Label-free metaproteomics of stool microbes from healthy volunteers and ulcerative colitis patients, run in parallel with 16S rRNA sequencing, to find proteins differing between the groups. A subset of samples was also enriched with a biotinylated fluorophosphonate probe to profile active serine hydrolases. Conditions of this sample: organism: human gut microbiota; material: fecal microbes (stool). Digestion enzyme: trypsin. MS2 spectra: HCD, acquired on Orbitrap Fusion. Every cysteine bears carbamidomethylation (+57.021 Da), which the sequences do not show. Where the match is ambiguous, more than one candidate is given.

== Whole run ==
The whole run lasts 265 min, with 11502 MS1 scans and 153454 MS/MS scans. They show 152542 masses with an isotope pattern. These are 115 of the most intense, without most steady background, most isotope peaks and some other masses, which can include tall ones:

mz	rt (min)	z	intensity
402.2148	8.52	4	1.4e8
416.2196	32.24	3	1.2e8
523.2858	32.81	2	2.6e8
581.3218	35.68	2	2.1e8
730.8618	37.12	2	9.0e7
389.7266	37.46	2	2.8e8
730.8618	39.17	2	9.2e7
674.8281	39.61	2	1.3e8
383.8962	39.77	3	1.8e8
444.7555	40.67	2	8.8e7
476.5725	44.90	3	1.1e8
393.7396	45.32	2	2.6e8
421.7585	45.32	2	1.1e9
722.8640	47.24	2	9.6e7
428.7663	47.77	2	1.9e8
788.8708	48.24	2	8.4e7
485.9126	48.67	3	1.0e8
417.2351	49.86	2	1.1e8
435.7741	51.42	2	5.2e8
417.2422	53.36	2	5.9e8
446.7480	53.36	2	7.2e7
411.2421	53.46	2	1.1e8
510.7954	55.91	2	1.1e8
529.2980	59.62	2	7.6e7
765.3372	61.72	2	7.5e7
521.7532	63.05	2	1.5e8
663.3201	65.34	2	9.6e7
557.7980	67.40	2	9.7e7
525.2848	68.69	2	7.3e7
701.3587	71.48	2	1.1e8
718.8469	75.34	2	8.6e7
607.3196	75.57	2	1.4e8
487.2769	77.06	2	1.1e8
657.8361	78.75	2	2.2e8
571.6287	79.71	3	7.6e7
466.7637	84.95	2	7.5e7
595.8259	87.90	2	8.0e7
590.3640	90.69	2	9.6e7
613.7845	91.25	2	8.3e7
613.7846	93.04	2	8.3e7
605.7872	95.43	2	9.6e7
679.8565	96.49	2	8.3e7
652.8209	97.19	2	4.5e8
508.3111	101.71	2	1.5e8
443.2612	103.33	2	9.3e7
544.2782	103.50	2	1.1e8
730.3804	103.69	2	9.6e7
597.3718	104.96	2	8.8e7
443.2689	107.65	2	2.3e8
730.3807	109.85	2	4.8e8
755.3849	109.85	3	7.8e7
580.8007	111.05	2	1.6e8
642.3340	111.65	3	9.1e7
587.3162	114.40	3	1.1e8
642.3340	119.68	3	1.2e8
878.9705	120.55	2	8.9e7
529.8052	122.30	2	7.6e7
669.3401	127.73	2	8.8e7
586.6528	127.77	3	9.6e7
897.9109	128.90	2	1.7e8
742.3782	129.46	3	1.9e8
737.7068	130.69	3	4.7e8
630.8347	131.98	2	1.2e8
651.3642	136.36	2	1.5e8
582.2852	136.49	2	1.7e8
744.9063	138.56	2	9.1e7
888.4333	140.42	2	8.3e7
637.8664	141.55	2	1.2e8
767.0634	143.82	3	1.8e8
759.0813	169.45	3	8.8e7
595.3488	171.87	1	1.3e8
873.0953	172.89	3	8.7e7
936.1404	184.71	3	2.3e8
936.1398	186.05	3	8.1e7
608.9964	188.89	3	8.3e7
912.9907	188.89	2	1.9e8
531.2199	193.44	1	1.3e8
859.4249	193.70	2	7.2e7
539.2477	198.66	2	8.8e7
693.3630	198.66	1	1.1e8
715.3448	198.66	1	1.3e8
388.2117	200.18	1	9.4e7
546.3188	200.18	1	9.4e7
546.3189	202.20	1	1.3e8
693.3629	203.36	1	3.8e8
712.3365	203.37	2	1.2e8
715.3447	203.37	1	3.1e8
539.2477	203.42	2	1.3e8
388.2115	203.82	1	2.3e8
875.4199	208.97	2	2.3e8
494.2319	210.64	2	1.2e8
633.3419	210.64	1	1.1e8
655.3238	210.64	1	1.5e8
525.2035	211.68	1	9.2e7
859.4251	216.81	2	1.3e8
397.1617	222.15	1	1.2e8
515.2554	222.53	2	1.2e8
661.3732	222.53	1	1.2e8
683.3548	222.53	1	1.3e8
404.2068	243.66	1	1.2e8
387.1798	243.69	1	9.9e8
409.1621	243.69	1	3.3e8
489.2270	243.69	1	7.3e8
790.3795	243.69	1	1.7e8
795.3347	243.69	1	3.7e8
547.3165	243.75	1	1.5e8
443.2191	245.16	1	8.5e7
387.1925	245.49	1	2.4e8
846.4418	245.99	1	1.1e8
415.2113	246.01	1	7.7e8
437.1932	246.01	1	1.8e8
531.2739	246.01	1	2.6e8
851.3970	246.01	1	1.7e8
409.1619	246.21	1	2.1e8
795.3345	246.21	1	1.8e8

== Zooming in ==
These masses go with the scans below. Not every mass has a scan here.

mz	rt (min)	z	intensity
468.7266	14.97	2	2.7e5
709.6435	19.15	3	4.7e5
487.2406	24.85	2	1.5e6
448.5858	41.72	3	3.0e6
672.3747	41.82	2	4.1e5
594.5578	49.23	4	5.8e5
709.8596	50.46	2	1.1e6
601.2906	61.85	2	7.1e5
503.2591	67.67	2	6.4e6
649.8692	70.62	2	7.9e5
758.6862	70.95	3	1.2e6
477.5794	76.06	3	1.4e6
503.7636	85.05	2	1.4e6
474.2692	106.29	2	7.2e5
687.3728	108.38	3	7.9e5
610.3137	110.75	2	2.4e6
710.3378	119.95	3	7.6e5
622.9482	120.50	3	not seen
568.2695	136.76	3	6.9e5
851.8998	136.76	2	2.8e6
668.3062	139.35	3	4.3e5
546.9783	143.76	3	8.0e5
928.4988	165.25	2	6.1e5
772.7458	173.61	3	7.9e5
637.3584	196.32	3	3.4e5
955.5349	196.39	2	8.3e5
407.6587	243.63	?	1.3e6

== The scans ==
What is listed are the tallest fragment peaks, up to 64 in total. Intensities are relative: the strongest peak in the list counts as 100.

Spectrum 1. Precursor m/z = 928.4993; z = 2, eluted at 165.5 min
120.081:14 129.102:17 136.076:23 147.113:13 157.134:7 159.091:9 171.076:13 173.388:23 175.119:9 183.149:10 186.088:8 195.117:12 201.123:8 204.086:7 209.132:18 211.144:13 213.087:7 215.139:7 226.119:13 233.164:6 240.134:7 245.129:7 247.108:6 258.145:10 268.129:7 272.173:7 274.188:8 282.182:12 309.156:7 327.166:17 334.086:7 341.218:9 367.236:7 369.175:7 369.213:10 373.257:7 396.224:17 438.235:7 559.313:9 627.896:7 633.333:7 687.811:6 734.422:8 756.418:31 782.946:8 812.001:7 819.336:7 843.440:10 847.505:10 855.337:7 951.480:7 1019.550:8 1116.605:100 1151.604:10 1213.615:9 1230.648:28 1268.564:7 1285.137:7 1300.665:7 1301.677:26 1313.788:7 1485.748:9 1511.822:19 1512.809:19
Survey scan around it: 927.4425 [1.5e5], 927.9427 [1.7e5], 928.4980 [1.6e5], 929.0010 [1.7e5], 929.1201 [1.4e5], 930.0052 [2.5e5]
Ranking:
1) GVTSPLANPGDIDFVVVR [firm]
Fragment matches:
  1116.61 y10
  756.42 y14^2+
  1230.65 y11
  1301.68 y12
  1511.82 y14
  327.17 b4-18
  396.22 PLAN internal
  129.10 a2
  120.08 immonium F
  211.14 PL internal
  282.18 PLA internal
  183.15 PL-28 internal
  847.51 y7
  258.15 b3
  369.21 SPLA internal
  175.12 y1
  1213.62 y11-17
  1019.55 y9
  186.09 AN internal
  734.42 y6
  274.19 y2
  201.12 VT internal
  240.13 b3-18
  373.26 y3

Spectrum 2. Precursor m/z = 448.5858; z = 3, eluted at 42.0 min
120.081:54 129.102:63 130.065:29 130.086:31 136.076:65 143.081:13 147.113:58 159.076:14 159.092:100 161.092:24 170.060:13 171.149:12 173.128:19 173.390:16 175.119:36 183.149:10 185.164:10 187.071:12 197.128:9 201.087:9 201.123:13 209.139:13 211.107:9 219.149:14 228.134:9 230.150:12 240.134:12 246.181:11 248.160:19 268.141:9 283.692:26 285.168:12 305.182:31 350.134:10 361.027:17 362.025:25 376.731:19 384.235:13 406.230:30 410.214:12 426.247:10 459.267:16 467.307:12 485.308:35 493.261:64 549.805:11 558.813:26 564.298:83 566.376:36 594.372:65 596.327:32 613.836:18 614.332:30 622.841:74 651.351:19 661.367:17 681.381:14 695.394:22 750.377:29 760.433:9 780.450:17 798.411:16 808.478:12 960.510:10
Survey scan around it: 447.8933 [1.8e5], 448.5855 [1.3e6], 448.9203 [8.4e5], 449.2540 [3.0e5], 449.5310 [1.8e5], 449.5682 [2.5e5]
Ranking:
1) VQRPLWASTGTK [firm]
Fragment matches:
  159.09 immonium W
  564.30 y6
  622.84 y11^2+
  594.37 b5
  493.26 y5
  129.10 y1-18
  147.11 y1
  566.38 a5
  305.18 y3
  130.09 y1-17
  406.23 y4
  614.33 y11-17^2+
  750.38 y7
  558.81 y10^2+
  248.16 y2
  613.84 y11-18^2+
  780.45 b6
  159.08 AS internal
  384.24 b3
  285.17 QR internal
  230.15 y2-18
  549.81 y10-18^2+
  426.25 b7^2+
  960.51 y9
  211.11 b2-17
  228.13 b2

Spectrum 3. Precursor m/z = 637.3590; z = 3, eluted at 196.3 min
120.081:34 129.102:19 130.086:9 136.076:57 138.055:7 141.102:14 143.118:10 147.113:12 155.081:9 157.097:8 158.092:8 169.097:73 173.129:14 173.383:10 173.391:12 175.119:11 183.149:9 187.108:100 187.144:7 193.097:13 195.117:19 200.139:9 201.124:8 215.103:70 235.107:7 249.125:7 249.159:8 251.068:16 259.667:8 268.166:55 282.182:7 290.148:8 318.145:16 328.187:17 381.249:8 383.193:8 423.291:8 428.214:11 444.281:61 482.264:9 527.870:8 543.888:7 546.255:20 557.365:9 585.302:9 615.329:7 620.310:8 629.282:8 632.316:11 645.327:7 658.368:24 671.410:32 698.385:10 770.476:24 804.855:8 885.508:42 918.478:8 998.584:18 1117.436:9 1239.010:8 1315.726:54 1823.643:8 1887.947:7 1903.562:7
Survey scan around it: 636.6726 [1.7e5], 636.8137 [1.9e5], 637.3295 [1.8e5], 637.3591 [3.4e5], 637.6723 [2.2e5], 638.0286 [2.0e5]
Ranking:
1) DVLPAVPGYLDVNLPSLK [firm]
Fragment matches:
  187.11 a2
  169.10 PA internal
  215.10 b2
  444.28 y4
  136.08 immonium Y
  268.17 PAV internal
  1315.73 y12
  885.51 y8
  671.41 y6
  770.48 y7
  658.37 y12^2+
  546.26 PGYLD internal
  129.10 y1-18
  998.58 y9
  328.19 b3
  318.15 PGY internal
  141.10 PA-28 internal
  173.13 SL-28 internal
  147.11 y1
  155.08 PG internal
  557.37 y5
  130.09 y1-17
  585.30 PAVPGY internal
  381.25 VLPA internal
  201.12 SL internal
  645.33 PGYLDV internal
  282.18 LPA internal

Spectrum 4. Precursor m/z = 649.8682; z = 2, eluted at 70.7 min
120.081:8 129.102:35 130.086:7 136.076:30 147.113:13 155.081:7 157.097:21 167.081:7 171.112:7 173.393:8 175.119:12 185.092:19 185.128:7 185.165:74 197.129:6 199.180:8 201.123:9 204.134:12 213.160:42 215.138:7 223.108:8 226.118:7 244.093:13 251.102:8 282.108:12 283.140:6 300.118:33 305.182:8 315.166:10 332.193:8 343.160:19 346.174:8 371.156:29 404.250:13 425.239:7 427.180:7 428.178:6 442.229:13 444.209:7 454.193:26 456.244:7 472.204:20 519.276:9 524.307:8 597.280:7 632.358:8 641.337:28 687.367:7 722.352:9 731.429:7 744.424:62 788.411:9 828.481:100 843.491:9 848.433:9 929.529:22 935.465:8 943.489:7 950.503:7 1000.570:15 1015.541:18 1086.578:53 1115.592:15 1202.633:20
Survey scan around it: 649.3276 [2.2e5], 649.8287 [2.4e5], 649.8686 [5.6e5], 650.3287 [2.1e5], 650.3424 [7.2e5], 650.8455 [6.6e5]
Ranking:
1) IVAGDVPTTLQGK [firm]
Fragment matches:
  185.17 a2
  744.42 y7
  1086.58 y11
  213.16 b2
  129.10 y1-18
  343.16 VAGD internal
  1015.54 y10
  244.09 AGD internal
  147.11 y1
  204.13 y2
  315.17 y3-17
  843.49 y8
  332.19 y3
  130.09 y1-17
  456.24 b5

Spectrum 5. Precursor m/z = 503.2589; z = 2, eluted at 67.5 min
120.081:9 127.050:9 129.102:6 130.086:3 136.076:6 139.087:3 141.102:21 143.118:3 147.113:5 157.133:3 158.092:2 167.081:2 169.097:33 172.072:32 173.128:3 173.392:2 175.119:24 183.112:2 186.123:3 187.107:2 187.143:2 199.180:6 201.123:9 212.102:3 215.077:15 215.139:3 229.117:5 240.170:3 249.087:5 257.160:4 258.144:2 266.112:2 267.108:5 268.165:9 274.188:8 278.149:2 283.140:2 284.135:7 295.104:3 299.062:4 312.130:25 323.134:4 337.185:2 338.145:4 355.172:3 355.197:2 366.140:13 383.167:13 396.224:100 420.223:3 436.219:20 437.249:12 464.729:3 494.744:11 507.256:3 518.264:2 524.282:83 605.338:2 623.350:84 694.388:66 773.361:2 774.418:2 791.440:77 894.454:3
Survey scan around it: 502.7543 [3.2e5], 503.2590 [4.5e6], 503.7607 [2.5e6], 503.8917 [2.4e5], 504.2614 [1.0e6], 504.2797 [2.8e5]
Ranking:
1) [+43.0058]-GNPAVSYVR [good]
Fragment matches:
  396.22 y7^2+
  623.35 y5
  524.28 y4
  791.44 y7
  694.39 y6
  169.10 PA internal
  312.13 b3
  175.12 y1
  141.10 PA-28 internal
  215.08 b2
  383.17 b4
  366.14 b4-17
  437.25 y3
  494.74 parent-17^2+
  268.17 PAV internal
  274.19 y2
  284.14 a3
  136.08 immonium Y
  257.16 y2-17
  295.10 b3-17
  507.26 y4-17
  212.10 NP internal
  355.17 a4
  420.22 y3-17
  258.14 AVS internal
  187.11 VS internal
  158.09 y1-17
  355.20 PAVS internal
  283.14 NPA internal
  518.26 PAVSY internal
  774.42 y7-17
  605.34 y5-18

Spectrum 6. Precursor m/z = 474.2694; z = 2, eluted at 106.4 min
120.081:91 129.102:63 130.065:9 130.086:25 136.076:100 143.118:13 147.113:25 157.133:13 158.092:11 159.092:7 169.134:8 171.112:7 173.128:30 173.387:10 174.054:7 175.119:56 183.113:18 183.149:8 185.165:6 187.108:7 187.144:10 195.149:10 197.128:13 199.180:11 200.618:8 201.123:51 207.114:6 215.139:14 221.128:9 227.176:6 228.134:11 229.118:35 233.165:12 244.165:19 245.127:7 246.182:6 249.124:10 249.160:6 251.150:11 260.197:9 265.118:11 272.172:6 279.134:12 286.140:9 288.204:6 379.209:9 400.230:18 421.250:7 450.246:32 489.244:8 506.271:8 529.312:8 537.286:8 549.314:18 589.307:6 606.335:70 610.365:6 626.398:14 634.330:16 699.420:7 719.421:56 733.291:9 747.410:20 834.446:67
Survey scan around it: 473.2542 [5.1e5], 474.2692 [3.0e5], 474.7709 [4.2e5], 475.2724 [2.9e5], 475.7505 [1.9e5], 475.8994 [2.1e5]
Ranking:
1) ISLQW[+31.9898]LR [good]
Fragment matches:
  834.45 y6
  175.12 y1
  201.12 b2
  173.13 a2
  747.41 y5
  183.11 b2-18
  634.33 y4
  158.09 y1-17
  506.27 y3
  489.24 y3-17
  159.09 immonium W
  288.20 y2

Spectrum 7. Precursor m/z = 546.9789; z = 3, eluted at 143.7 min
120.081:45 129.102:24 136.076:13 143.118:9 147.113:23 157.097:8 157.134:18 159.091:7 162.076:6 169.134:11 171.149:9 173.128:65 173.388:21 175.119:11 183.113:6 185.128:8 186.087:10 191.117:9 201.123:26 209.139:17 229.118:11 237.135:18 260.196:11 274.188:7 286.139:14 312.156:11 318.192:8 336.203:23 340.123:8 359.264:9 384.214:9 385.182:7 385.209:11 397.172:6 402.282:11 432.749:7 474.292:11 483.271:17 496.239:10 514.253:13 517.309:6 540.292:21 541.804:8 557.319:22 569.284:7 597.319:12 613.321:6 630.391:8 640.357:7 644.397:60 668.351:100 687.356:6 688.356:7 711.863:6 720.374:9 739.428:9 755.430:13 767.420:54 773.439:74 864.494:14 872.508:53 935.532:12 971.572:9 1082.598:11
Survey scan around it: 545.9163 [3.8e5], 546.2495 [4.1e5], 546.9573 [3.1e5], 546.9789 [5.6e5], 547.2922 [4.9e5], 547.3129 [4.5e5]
Ranking:
1) HVVFGQVVEGLDVIK [firm]
Fragment matches:
  668.35 b6
  773.44 y7
  644.40 y6
  767.42 b7
  872.51 y8
  120.08 immonium F
  129.10 y1-18
  336.20 b3
  147.11 y1
  540.29 b5
  237.14 b2
  483.27 b4
  209.14 a2
  286.14 VEG internal
  755.43 y7-18
  385.21 VVEG internal
  474.29 y4
  229.12 VE internal
  260.20 y2
  186.09 GQ internal
  739.43 a7
  971.57 y9
  384.21 b7^2+
  359.26 y3
  541.80 y10-17^2+
  318.19 b3-18
  640.36 a6
Likely co-fragmented peptide: SLNNQFASFIDKVR, 3+, precursor 546.96. Ions: y1 175.12, b2 201.12, y2 274.19, y3 402.28, y4 517.31, y5 630.39, y7 864.49, y8 935.53, y9 1082.60

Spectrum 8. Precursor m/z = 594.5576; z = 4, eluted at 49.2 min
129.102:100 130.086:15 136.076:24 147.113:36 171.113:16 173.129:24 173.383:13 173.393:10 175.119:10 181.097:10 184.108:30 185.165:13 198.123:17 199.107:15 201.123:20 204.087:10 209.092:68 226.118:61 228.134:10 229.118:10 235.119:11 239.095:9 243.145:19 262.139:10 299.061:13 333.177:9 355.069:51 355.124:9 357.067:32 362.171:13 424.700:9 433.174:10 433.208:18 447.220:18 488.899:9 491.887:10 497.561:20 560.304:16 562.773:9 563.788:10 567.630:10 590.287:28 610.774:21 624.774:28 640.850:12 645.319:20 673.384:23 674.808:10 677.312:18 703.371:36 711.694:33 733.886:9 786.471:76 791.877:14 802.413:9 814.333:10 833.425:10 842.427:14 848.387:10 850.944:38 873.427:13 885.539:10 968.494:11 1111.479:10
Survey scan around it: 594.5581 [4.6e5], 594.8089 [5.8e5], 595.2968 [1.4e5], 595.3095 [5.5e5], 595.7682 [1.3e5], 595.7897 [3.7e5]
Ranking:
1) NKPTYAPHADSGNHVIIINADK [firm]
Fragment matches:
  129.10 y1-18
  786.47 y7
  226.12 b2-17
  850.94 y16^2+
  147.11 y1
  711.69 y20^3+
  136.08 immonium Y
  673.38 y6
  497.56 b14^3+
  243.15 b2
  447.22 y4
  433.21 PTYA internal
  677.31 b13^2+
  560.30 y5
  130.09 y1-17
  842.43 y16-17^2+
  362.17 PTY internal
  640.85 y12^2+
  885.54 y8
  262.14 y2
  567.63 y16^3+
  333.18 y3
  802.41 y15^2+
  733.89 y14^2+

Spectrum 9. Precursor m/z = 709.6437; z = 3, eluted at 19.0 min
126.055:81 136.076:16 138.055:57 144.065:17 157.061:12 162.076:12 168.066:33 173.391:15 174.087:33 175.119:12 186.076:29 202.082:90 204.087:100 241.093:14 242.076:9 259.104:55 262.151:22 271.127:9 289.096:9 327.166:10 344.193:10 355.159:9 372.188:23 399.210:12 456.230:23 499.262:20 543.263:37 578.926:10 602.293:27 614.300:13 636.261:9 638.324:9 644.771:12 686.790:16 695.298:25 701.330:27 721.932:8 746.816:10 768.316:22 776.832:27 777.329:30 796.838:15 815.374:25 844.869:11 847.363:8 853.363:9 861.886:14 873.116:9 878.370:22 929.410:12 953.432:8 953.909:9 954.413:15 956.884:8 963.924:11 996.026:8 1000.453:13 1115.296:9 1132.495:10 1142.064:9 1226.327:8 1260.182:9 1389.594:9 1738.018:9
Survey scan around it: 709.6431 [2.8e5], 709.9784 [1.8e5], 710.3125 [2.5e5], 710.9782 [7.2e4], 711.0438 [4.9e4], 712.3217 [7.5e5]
Ranking:
1) NSGLYT[+203.0794]CQANNSASGHSR [fair]
Fragment matches:
  202.08 b2
  259.10 b3
  543.26 y5
  174.09 a2
  701.33 y7
  815.37 y8
  372.19 b4
  456.23 y4
  878.37 y14^2+
  262.15 y2
  136.08 immonium Y
  796.84 y13^2+
  954.41 y16-18^2+
  241.09 b3-18
  614.30 y6
  1000.45 y10
  644.77 y12^2+
  929.41 y9
  399.21 y3
  175.12 y1
  344.19 a4
  289.10 CQ internal
  242.08 b3-17
  636.26 y12-17^2+
  355.16 b4-17

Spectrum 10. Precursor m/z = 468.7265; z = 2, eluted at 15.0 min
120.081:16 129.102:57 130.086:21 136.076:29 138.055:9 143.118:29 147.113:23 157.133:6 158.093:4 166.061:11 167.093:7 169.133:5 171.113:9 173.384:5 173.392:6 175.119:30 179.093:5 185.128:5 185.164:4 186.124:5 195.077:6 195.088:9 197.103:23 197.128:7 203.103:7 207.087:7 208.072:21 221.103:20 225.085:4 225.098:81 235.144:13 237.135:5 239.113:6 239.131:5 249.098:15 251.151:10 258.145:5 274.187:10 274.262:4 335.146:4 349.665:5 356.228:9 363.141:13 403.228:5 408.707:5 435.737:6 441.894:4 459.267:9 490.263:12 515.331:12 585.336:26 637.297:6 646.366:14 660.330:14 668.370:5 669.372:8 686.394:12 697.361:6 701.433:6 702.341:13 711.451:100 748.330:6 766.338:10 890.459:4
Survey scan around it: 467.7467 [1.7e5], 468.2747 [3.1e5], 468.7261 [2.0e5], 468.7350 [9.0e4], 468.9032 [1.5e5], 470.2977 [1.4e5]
Ranking:
1) GIEM[+15.9949]SEVR [good]
Fragment matches:
  175.12 y1
  143.12 a2
  702.34 y6-64
  490.26 y4
  274.19 y2
  766.34 y6
  171.11 b2
  748.33 y6-18
  637.30 y5
  403.23 y3
  158.09 y1-17

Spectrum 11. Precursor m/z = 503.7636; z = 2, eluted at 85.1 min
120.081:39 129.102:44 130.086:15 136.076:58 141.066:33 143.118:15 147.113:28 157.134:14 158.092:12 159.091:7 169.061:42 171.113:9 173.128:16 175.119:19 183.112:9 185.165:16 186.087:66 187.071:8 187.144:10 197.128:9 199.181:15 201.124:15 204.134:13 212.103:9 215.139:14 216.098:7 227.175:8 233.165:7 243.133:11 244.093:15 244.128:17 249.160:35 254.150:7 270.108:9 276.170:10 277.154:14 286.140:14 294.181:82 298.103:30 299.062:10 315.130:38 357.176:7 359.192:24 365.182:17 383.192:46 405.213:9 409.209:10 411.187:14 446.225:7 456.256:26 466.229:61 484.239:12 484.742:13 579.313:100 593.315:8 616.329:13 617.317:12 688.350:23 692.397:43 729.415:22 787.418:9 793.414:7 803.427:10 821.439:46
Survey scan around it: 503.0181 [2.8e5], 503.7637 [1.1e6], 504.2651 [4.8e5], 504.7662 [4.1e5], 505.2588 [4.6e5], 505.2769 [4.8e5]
Ranking:
1) ANELLGDFK [firm]
Fragment matches:
  579.31 y5
  294.18 y2
  186.09 b2
  466.23 y4
  821.44 y7
  129.10 y1-18
  692.40 y6
  169.06 b2-17
  120.08 immonium F
  315.13 b3
  298.10 b3-17
  147.11 y1
  143.12 LG-28 internal
  130.09 y1-17
  244.09 NE internal
  199.18 LL-28 internal
  215.14 EL-28 internal
  411.19 b4-17
  277.15 y2-17
  286.14 LGD internal
  158.09 a2
  243.13 EL internal
  803.43 y7-18
  409.21 y3
  276.17 y2-18
  171.11 LG internal
  227.18 LL internal
  216.10 NE-28 internal
  357.18 NEL internal

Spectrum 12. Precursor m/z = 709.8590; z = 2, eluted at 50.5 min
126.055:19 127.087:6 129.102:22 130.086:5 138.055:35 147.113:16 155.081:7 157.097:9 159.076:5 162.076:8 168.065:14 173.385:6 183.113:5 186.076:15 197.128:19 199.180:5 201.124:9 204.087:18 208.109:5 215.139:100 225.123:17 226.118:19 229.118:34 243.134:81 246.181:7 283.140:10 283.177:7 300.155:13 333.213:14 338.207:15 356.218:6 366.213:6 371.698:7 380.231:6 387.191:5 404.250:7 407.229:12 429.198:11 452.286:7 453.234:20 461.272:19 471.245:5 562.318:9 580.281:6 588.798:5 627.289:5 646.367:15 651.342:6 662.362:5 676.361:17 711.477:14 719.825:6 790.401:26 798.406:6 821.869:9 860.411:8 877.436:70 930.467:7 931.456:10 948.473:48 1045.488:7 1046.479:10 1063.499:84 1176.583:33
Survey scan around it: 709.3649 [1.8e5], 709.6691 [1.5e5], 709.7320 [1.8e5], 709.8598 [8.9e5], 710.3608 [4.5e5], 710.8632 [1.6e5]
Ranking:
1) ELLDASNNTGASVK [firm]
Fragment matches:
  215.14 a2
  1063.50 y11
  243.13 b2
  877.44 y9
  948.47 y10
  229.12 LD internal
  1176.58 y12
  790.40 y8
  129.10 y1-18
  453.23 b4-18
  461.27 y5
  225.12 b2-18
  676.36 y7
  147.11 y1
  338.21 b3-18
  333.21 y3
  300.16 LDA internal
  1046.48 y11-17
  931.46 y10-17
  562.32 y6
  201.12 LD-28 internal
  860.41 y9-17
  246.18 y2
  404.25 y4
  930.47 y10-18
  1045.49 y11-18
  580.28 y12-17^2+
  356.22 b3
  159.08 AS internal
  130.09 y1-17
  471.25 b4
  588.80 y12^2+
  387.19 y8-17^2+

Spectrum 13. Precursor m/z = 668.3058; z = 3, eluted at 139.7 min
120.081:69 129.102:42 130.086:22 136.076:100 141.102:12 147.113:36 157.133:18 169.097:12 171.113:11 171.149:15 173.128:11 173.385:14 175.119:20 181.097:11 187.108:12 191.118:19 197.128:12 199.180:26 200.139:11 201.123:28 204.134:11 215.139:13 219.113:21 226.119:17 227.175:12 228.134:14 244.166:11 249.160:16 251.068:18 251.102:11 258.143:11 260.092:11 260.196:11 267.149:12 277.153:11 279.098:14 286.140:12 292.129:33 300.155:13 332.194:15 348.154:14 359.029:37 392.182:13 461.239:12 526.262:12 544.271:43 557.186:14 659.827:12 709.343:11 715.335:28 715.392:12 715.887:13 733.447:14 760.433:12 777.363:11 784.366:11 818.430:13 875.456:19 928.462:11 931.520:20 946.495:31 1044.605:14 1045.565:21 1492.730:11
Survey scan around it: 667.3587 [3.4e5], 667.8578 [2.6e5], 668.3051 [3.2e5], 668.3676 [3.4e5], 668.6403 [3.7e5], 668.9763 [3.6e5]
Ranking:
1) IYDYDIYNDLGNPDQGK [good]
Fragment matches:
  136.08 immonium Y
  544.27 y5
  129.10 y1-18
  147.11 y1
  715.34 y7
  130.09 y1-17
  249.16 a2
  332.19 y3
  557.19 YDYD internal
  392.18 b3
  286.14 DLG internal
  526.26 y5-18
  187.11 y2-17
  204.13 y2
  277.15 b2

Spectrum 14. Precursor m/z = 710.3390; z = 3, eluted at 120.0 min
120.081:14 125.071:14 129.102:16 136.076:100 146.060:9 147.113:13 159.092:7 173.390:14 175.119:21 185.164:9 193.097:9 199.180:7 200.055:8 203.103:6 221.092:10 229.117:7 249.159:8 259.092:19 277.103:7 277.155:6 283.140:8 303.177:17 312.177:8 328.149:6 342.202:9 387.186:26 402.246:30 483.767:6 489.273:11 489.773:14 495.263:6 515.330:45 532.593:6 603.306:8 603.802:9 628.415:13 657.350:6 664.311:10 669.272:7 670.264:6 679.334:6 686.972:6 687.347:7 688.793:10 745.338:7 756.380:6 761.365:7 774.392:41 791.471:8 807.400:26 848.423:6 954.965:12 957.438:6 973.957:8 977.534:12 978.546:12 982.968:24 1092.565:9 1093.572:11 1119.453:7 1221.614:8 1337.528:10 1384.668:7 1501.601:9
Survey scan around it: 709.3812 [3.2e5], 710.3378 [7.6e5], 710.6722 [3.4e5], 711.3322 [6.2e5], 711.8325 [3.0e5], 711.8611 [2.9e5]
Ranking:
1) YGGTEVHYEGEDYLIVGAR with an M+1 precursor [firm]
Fragment matches:
  136.08 immonium Y
  515.33 y5
  402.25 y4
  387.19 GTEV internal
  982.97 y18^2+
  175.12 y1
  303.18 y3
  628.42 y6
  1093.57 y10 isotope
  1337.53 b12
  221.09 b2
  193.10 a2
  1092.57 y10
  1221.61 y11
  791.47 y7
  973.96 y18-18^2+
  249.16 YL-28 internal
  669.27 b12^2+
  761.37 y13^2+
  1384.67 y12
  229.12 EV internal
  277.16 YL internal

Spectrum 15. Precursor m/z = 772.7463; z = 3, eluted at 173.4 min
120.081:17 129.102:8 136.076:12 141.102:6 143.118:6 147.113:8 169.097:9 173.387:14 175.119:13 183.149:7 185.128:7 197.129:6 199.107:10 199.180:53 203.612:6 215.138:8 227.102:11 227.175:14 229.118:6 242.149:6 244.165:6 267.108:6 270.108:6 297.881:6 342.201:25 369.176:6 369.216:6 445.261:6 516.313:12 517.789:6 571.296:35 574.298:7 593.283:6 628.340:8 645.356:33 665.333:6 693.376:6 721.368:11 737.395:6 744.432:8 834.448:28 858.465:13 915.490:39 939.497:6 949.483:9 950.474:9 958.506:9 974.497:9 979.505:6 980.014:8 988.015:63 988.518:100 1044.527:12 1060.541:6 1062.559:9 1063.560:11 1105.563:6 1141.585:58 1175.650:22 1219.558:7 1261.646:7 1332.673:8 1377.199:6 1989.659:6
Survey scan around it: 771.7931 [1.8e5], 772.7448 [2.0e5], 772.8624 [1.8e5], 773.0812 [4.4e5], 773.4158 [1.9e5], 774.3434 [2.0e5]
Ranking:
1) LLDPPLHEFLPEGNVEEIVR [firm]
Fragment matches:
  988.52 y17^2+ isotope
  988.02 y17^2+
  1141.59 y10
  199.18 a2
  915.49 b8
  571.30 y10^2+
  645.36 y5
  342.20 b3
  1175.65 b10
  120.08 immonium F
  227.18 b2
  175.12 y1
  858.47 y7
  516.31 y4
  1044.53 y9
  227.10 PE internal
  1063.56 b9 isotope
  721.37 PPLHEF internal
  199.11 PE-28 internal
  1062.56 b9
  980.01 y17-17^2+ isotope
  744.43 y6
  574.30 PPLHE internal
  229.12 LD internal
  979.51 y17-17^2+
  939.50 y16^2+
  267.11 HE internal
  737.40 PLHEFL internal

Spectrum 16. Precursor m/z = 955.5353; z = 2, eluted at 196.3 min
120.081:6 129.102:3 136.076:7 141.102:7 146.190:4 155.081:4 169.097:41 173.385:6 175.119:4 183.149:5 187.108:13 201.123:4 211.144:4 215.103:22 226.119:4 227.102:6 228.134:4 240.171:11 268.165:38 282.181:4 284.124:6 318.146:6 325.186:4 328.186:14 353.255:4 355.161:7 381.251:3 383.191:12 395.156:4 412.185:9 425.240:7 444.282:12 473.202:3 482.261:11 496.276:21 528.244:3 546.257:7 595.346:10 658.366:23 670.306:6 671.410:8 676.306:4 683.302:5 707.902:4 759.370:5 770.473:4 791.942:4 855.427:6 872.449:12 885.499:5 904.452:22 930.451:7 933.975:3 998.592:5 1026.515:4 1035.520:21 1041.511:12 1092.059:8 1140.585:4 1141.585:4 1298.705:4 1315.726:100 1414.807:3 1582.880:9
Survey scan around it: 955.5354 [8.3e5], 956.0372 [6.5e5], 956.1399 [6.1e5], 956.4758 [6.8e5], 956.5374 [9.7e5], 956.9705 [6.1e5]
The same neutral mass as scan 3, in a different charge state and at about the same time. The peaks in common include that scan's b3, y4, y6, y7, y8, y9, y12 and y12^2+.
Ranking:
1) DVLPAVPGYLDVNLPSLK [firm]
Fragment matches:
  1315.73 y12
  169.10 PA internal
  268.17 PAV internal
  658.37 y12^2+
  215.10 b2
  496.28 b5
  328.19 b3
  187.11 a2
  444.28 y4
  595.35 b6
  1582.88 y15
  671.41 y6
  425.24 b4
  141.10 PA-28 internal
  546.26 PGYLD internal
  136.08 immonium Y
  318.15 PGY internal
  885.50 y8
  183.15 LP-28 internal
  998.59 y9
  282.18 LPA internal
  791.94 y15^2+
  325.19 NLP internal
  211.14 LP internal
  1141.59 b11 isotope
  770.47 y7
  1298.71 y12-17
  228.13 NL internal
  155.08 PG internal
  1140.59 b11
  201.12 SL internal
  707.90 y13^2+
  381.25 VLPA internal
  1414.81 y13
  129.10 y1-18

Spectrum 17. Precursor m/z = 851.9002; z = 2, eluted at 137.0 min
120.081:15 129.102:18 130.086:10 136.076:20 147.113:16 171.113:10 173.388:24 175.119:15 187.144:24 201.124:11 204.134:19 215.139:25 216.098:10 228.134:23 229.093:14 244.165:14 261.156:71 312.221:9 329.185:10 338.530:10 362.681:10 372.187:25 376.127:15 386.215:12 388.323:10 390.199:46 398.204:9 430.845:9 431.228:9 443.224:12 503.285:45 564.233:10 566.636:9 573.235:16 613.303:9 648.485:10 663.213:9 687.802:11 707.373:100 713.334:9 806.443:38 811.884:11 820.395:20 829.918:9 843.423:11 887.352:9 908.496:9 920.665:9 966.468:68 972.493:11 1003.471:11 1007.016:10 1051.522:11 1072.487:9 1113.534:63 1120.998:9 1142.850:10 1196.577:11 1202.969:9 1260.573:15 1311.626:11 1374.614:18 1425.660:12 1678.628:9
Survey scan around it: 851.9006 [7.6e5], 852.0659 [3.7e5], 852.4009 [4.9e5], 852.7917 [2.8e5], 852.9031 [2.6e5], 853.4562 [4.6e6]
Ranking:
1) ITNNM[+15.9949]FCVGFLEGGK [firm]
Fragment matches:
  707.37 y7
  261.16 y3
  966.47 y9
  1113.53 y10
  390.20 y4
  503.29 y5
  806.44 y8
  215.14 b2
  372.19 y4-18
  187.14 a2
  204.13 y2
  129.10 y1-18
  1374.61 y12
  573.24 b5-17
  147.11 y1
  120.08 immonium F
  376.13 NNM[+15.9949] internal
  1260.57 y11
  229.09 NN internal
  443.22 b4
  1196.58 y11-64
  216.10 TN internal
  329.19 b3
  130.09 y1-17

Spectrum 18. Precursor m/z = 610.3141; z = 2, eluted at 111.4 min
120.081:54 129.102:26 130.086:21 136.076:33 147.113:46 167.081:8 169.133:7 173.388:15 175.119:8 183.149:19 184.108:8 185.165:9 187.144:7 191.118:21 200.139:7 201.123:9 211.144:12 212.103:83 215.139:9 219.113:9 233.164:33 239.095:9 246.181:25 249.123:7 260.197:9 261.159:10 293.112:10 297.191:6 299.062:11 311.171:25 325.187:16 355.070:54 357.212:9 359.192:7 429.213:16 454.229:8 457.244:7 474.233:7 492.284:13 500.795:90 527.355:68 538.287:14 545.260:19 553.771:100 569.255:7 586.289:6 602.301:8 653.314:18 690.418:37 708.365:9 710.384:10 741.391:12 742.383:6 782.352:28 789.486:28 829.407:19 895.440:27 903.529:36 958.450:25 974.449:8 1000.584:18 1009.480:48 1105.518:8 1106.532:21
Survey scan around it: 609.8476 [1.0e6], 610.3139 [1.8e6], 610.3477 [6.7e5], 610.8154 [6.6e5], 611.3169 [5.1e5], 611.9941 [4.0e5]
Ranking:
1) LPNLEDYEVK [firm]
Fragment matches:
  553.77 y9^2+
  1009.48 y8
  147.11 y1
  136.08 immonium Y
  782.35 y6
  895.44 y7
  129.10 y1-18
  246.18 y2
  1106.53 y9
  130.09 y1-17
  545.26 y9-17^2+
  183.15 a2
  653.31 y5
  325.19 b3
  538.29 y4
  211.14 b2
  357.21 y3-18
  974.45 b8
  454.23 PNLE internal
  569.26 PNLED internal
  297.19 a3
Likely co-fragmented peptide: IFESGVEYFK, 2+, precursor 609.80. Ions: b2 261.16, y3 457.24, y4 586.29, y7 829.41, y8 958.45, y9 1105.52

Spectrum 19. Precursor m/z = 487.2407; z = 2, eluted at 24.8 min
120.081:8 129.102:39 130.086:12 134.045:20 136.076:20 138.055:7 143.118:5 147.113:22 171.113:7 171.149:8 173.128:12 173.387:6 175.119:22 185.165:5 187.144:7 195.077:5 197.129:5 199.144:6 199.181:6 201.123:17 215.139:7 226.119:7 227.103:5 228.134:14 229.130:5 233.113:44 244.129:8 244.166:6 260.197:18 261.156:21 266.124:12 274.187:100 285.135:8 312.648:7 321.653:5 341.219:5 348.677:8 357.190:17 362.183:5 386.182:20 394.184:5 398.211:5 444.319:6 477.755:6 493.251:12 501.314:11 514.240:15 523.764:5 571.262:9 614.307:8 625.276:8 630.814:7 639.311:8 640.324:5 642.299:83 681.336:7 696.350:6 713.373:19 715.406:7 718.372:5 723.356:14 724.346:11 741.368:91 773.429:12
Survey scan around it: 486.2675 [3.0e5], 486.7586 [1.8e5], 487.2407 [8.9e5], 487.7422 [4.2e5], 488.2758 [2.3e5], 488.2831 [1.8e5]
Ranking:
1) TFHQGAVVD [firm]
Fragment matches:
  741.37 b7
  642.30 b6
  233.11 y2
  386.18 b3
  134.05 y1
  713.37 a7
  514.24 b4
  723.36 b7-18
  228.13 GAV internal
  724.35 b7-17
  571.26 b5
  120.08 immonium F
  625.28 b6-17
  614.31 a6
  312.65 b6-18^2+
  394.18 HQGA internal
  321.65 b6^2+
  362.18 b7-18^2+

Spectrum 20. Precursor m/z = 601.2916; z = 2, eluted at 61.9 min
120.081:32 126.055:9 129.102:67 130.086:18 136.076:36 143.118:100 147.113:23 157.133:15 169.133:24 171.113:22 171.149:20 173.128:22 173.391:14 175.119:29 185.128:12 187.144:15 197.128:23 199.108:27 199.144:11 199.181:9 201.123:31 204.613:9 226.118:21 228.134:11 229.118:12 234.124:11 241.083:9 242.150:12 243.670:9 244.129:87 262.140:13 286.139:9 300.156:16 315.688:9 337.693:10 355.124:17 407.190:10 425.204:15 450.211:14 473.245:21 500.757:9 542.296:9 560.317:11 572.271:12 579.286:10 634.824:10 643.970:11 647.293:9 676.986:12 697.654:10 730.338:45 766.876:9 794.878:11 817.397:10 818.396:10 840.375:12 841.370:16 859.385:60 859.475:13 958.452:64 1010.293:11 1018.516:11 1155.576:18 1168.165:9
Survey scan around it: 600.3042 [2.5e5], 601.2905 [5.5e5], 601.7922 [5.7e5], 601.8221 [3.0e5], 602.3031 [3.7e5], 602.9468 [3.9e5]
Ranking:
1) SGVVEGTFYDK [firm]
Fragment matches:
  244.13 b3
  129.10 y1-18
  958.45 y8
  859.39 y7
  730.34 y6
  136.08 immonium Y
  120.08 immonium F
  147.11 y1
  226.12 b3-18
  130.09 y1-17
  841.37 y7-18
  425.20 y3
  262.14 y2
  572.27 y4
  407.19 y3-18
  286.14 VEG internal

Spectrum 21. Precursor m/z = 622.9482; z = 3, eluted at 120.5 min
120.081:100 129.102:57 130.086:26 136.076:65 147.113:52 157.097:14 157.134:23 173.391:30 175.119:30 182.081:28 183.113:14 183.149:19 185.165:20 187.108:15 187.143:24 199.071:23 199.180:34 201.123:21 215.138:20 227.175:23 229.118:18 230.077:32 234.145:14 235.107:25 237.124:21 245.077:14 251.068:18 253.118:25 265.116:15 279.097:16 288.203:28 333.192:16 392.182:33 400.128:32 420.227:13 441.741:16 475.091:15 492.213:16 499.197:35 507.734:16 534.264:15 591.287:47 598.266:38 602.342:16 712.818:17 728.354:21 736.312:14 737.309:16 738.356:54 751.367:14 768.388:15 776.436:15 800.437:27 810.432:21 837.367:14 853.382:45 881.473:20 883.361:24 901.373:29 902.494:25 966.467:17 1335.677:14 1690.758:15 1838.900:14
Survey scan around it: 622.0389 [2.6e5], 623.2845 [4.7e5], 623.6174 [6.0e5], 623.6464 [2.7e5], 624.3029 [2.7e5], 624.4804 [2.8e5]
Ranking:
1) DHM[+15.9949]VVSSELDFGNSWK [firm]
Fragment matches:
  120.08 immonium F
  129.10 y1-18
  738.36 y6
  147.11 y1
  591.29 y5
  853.38 y7
  598.27 b5
  499.20 b4
  400.13 b3
  901.37 b8
  130.09 y1-17
  883.36 b8-18
  966.47 y8
  333.19 y2
  507.73 b9^2+
  534.26 y4
  420.23 y3

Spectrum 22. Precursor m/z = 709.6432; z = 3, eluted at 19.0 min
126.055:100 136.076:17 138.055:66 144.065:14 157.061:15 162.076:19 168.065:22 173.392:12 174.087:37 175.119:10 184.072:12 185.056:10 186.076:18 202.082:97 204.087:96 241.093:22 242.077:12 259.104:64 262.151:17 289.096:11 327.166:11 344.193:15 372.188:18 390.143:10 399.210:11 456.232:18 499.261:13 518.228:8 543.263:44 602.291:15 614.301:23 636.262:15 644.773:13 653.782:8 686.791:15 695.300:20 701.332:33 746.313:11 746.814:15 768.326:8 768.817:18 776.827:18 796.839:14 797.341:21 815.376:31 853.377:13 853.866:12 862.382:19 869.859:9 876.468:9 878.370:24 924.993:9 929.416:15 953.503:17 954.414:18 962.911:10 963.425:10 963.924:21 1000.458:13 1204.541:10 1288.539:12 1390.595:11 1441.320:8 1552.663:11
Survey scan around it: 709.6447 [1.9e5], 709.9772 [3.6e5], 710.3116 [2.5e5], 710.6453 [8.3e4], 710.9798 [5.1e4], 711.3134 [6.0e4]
Ranking:
1) NSGLYT[+203.0794]CQANNSASGHSR [good]
Fragment matches:
  202.08 b2
  259.10 b3
  543.26 y5
  174.09 a2
  701.33 y7
  815.38 y8
  878.37 y14^2+
  614.30 y6
  241.09 b3-18
  797.34 y13^2+ isotope
  963.92 y16^2+ isotope
  954.41 y16-18^2+
  372.19 b4
  456.23 y4
  136.08 immonium Y
  262.15 y2
  344.19 a4
  929.42 y9
  636.26 y12-17^2+
  796.84 y13^2+
  644.77 y12^2+
  1000.46 y10
  242.08 b3-17
  184.07 b2-18
  1288.54 y12
  399.21 y3
  289.10 CQ internal
  175.12 y1
  963.43 y16^2+
  185.06 b2-17
  869.86 y14-17^2+
  518.23 b5-17

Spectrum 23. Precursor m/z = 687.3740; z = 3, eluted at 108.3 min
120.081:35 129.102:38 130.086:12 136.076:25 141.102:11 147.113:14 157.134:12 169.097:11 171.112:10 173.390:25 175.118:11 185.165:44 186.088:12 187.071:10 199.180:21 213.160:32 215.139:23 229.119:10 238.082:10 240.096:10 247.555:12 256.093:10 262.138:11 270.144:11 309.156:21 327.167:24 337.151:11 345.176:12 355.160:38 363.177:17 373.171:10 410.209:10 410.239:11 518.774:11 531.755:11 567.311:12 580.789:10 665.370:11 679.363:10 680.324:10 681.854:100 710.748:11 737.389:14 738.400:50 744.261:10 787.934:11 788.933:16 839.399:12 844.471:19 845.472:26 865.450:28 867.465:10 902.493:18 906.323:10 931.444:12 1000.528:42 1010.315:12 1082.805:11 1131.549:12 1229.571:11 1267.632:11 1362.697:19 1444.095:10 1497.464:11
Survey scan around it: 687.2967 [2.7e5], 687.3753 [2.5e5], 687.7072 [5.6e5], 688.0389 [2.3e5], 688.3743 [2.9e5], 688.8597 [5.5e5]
Ranking:
1) EGSVIVIPAGHPTALVAGEDK [good]
Fragment matches:
  681.85 y14^2+
  738.40 y15^2+
  1000.53 y10
  129.10 y1-18
  355.16 b4-18
  844.47 y17^2+
  1362.70 y14
  363.18 PAGH internal
  147.11 y1
  567.31 b6-18
  345.18 a4
  130.09 y1-17
  262.14 y2
  787.93 y16^2+
  665.37 b14^2+
  270.14 PTA internal
  187.07 b2
  256.09 b3-18
  373.17 b4

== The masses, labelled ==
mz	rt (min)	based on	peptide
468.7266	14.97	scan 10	GIEM[+15.9949]SEVR
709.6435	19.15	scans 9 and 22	NSGLYT[+203.0794]CQANNSASGHSR
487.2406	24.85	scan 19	TFHQGAVVD
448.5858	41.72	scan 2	VQRPLWASTGTK
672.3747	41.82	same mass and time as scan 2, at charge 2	VQRPLWASTGTK
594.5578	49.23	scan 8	NKPTYAPHADSGNHVIIINADK
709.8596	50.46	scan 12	ELLDASNNTGASVK
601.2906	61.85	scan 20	SGVVEGTFYDK
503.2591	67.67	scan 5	[+43.0058]-GNPAVSYVR
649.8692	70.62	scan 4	IVAGDVPTTLQGK
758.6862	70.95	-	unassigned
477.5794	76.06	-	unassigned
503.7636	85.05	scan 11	ANELLGDFK
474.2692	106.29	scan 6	ISLQW[+31.9898]LR
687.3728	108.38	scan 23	EGSVIVIPAGHPTALVAGEDK
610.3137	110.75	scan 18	LPNLEDYEVK
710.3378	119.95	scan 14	YGGTEVHYEGEDYLIVGAR with an M+1 precursor
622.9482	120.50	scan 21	DHM[+15.9949]VVSSELDFGNSWK
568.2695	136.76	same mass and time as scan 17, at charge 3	ITNNM[+15.9949]FCVGFLEGGK
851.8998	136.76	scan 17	ITNNM[+15.9949]FCVGFLEGGK
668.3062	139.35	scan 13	IYDYDIYNDLGNPDQGK
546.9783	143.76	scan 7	HVVFGQVVEGLDVIK
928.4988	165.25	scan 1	GVTSPLANPGDIDFVVVR
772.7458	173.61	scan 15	LLDPPLHEFLPEGNVEEIVR
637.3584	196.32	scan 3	DVLPAVPGYLDVNLPSLK
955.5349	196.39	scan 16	DVLPAVPGYLDVNLPSLK
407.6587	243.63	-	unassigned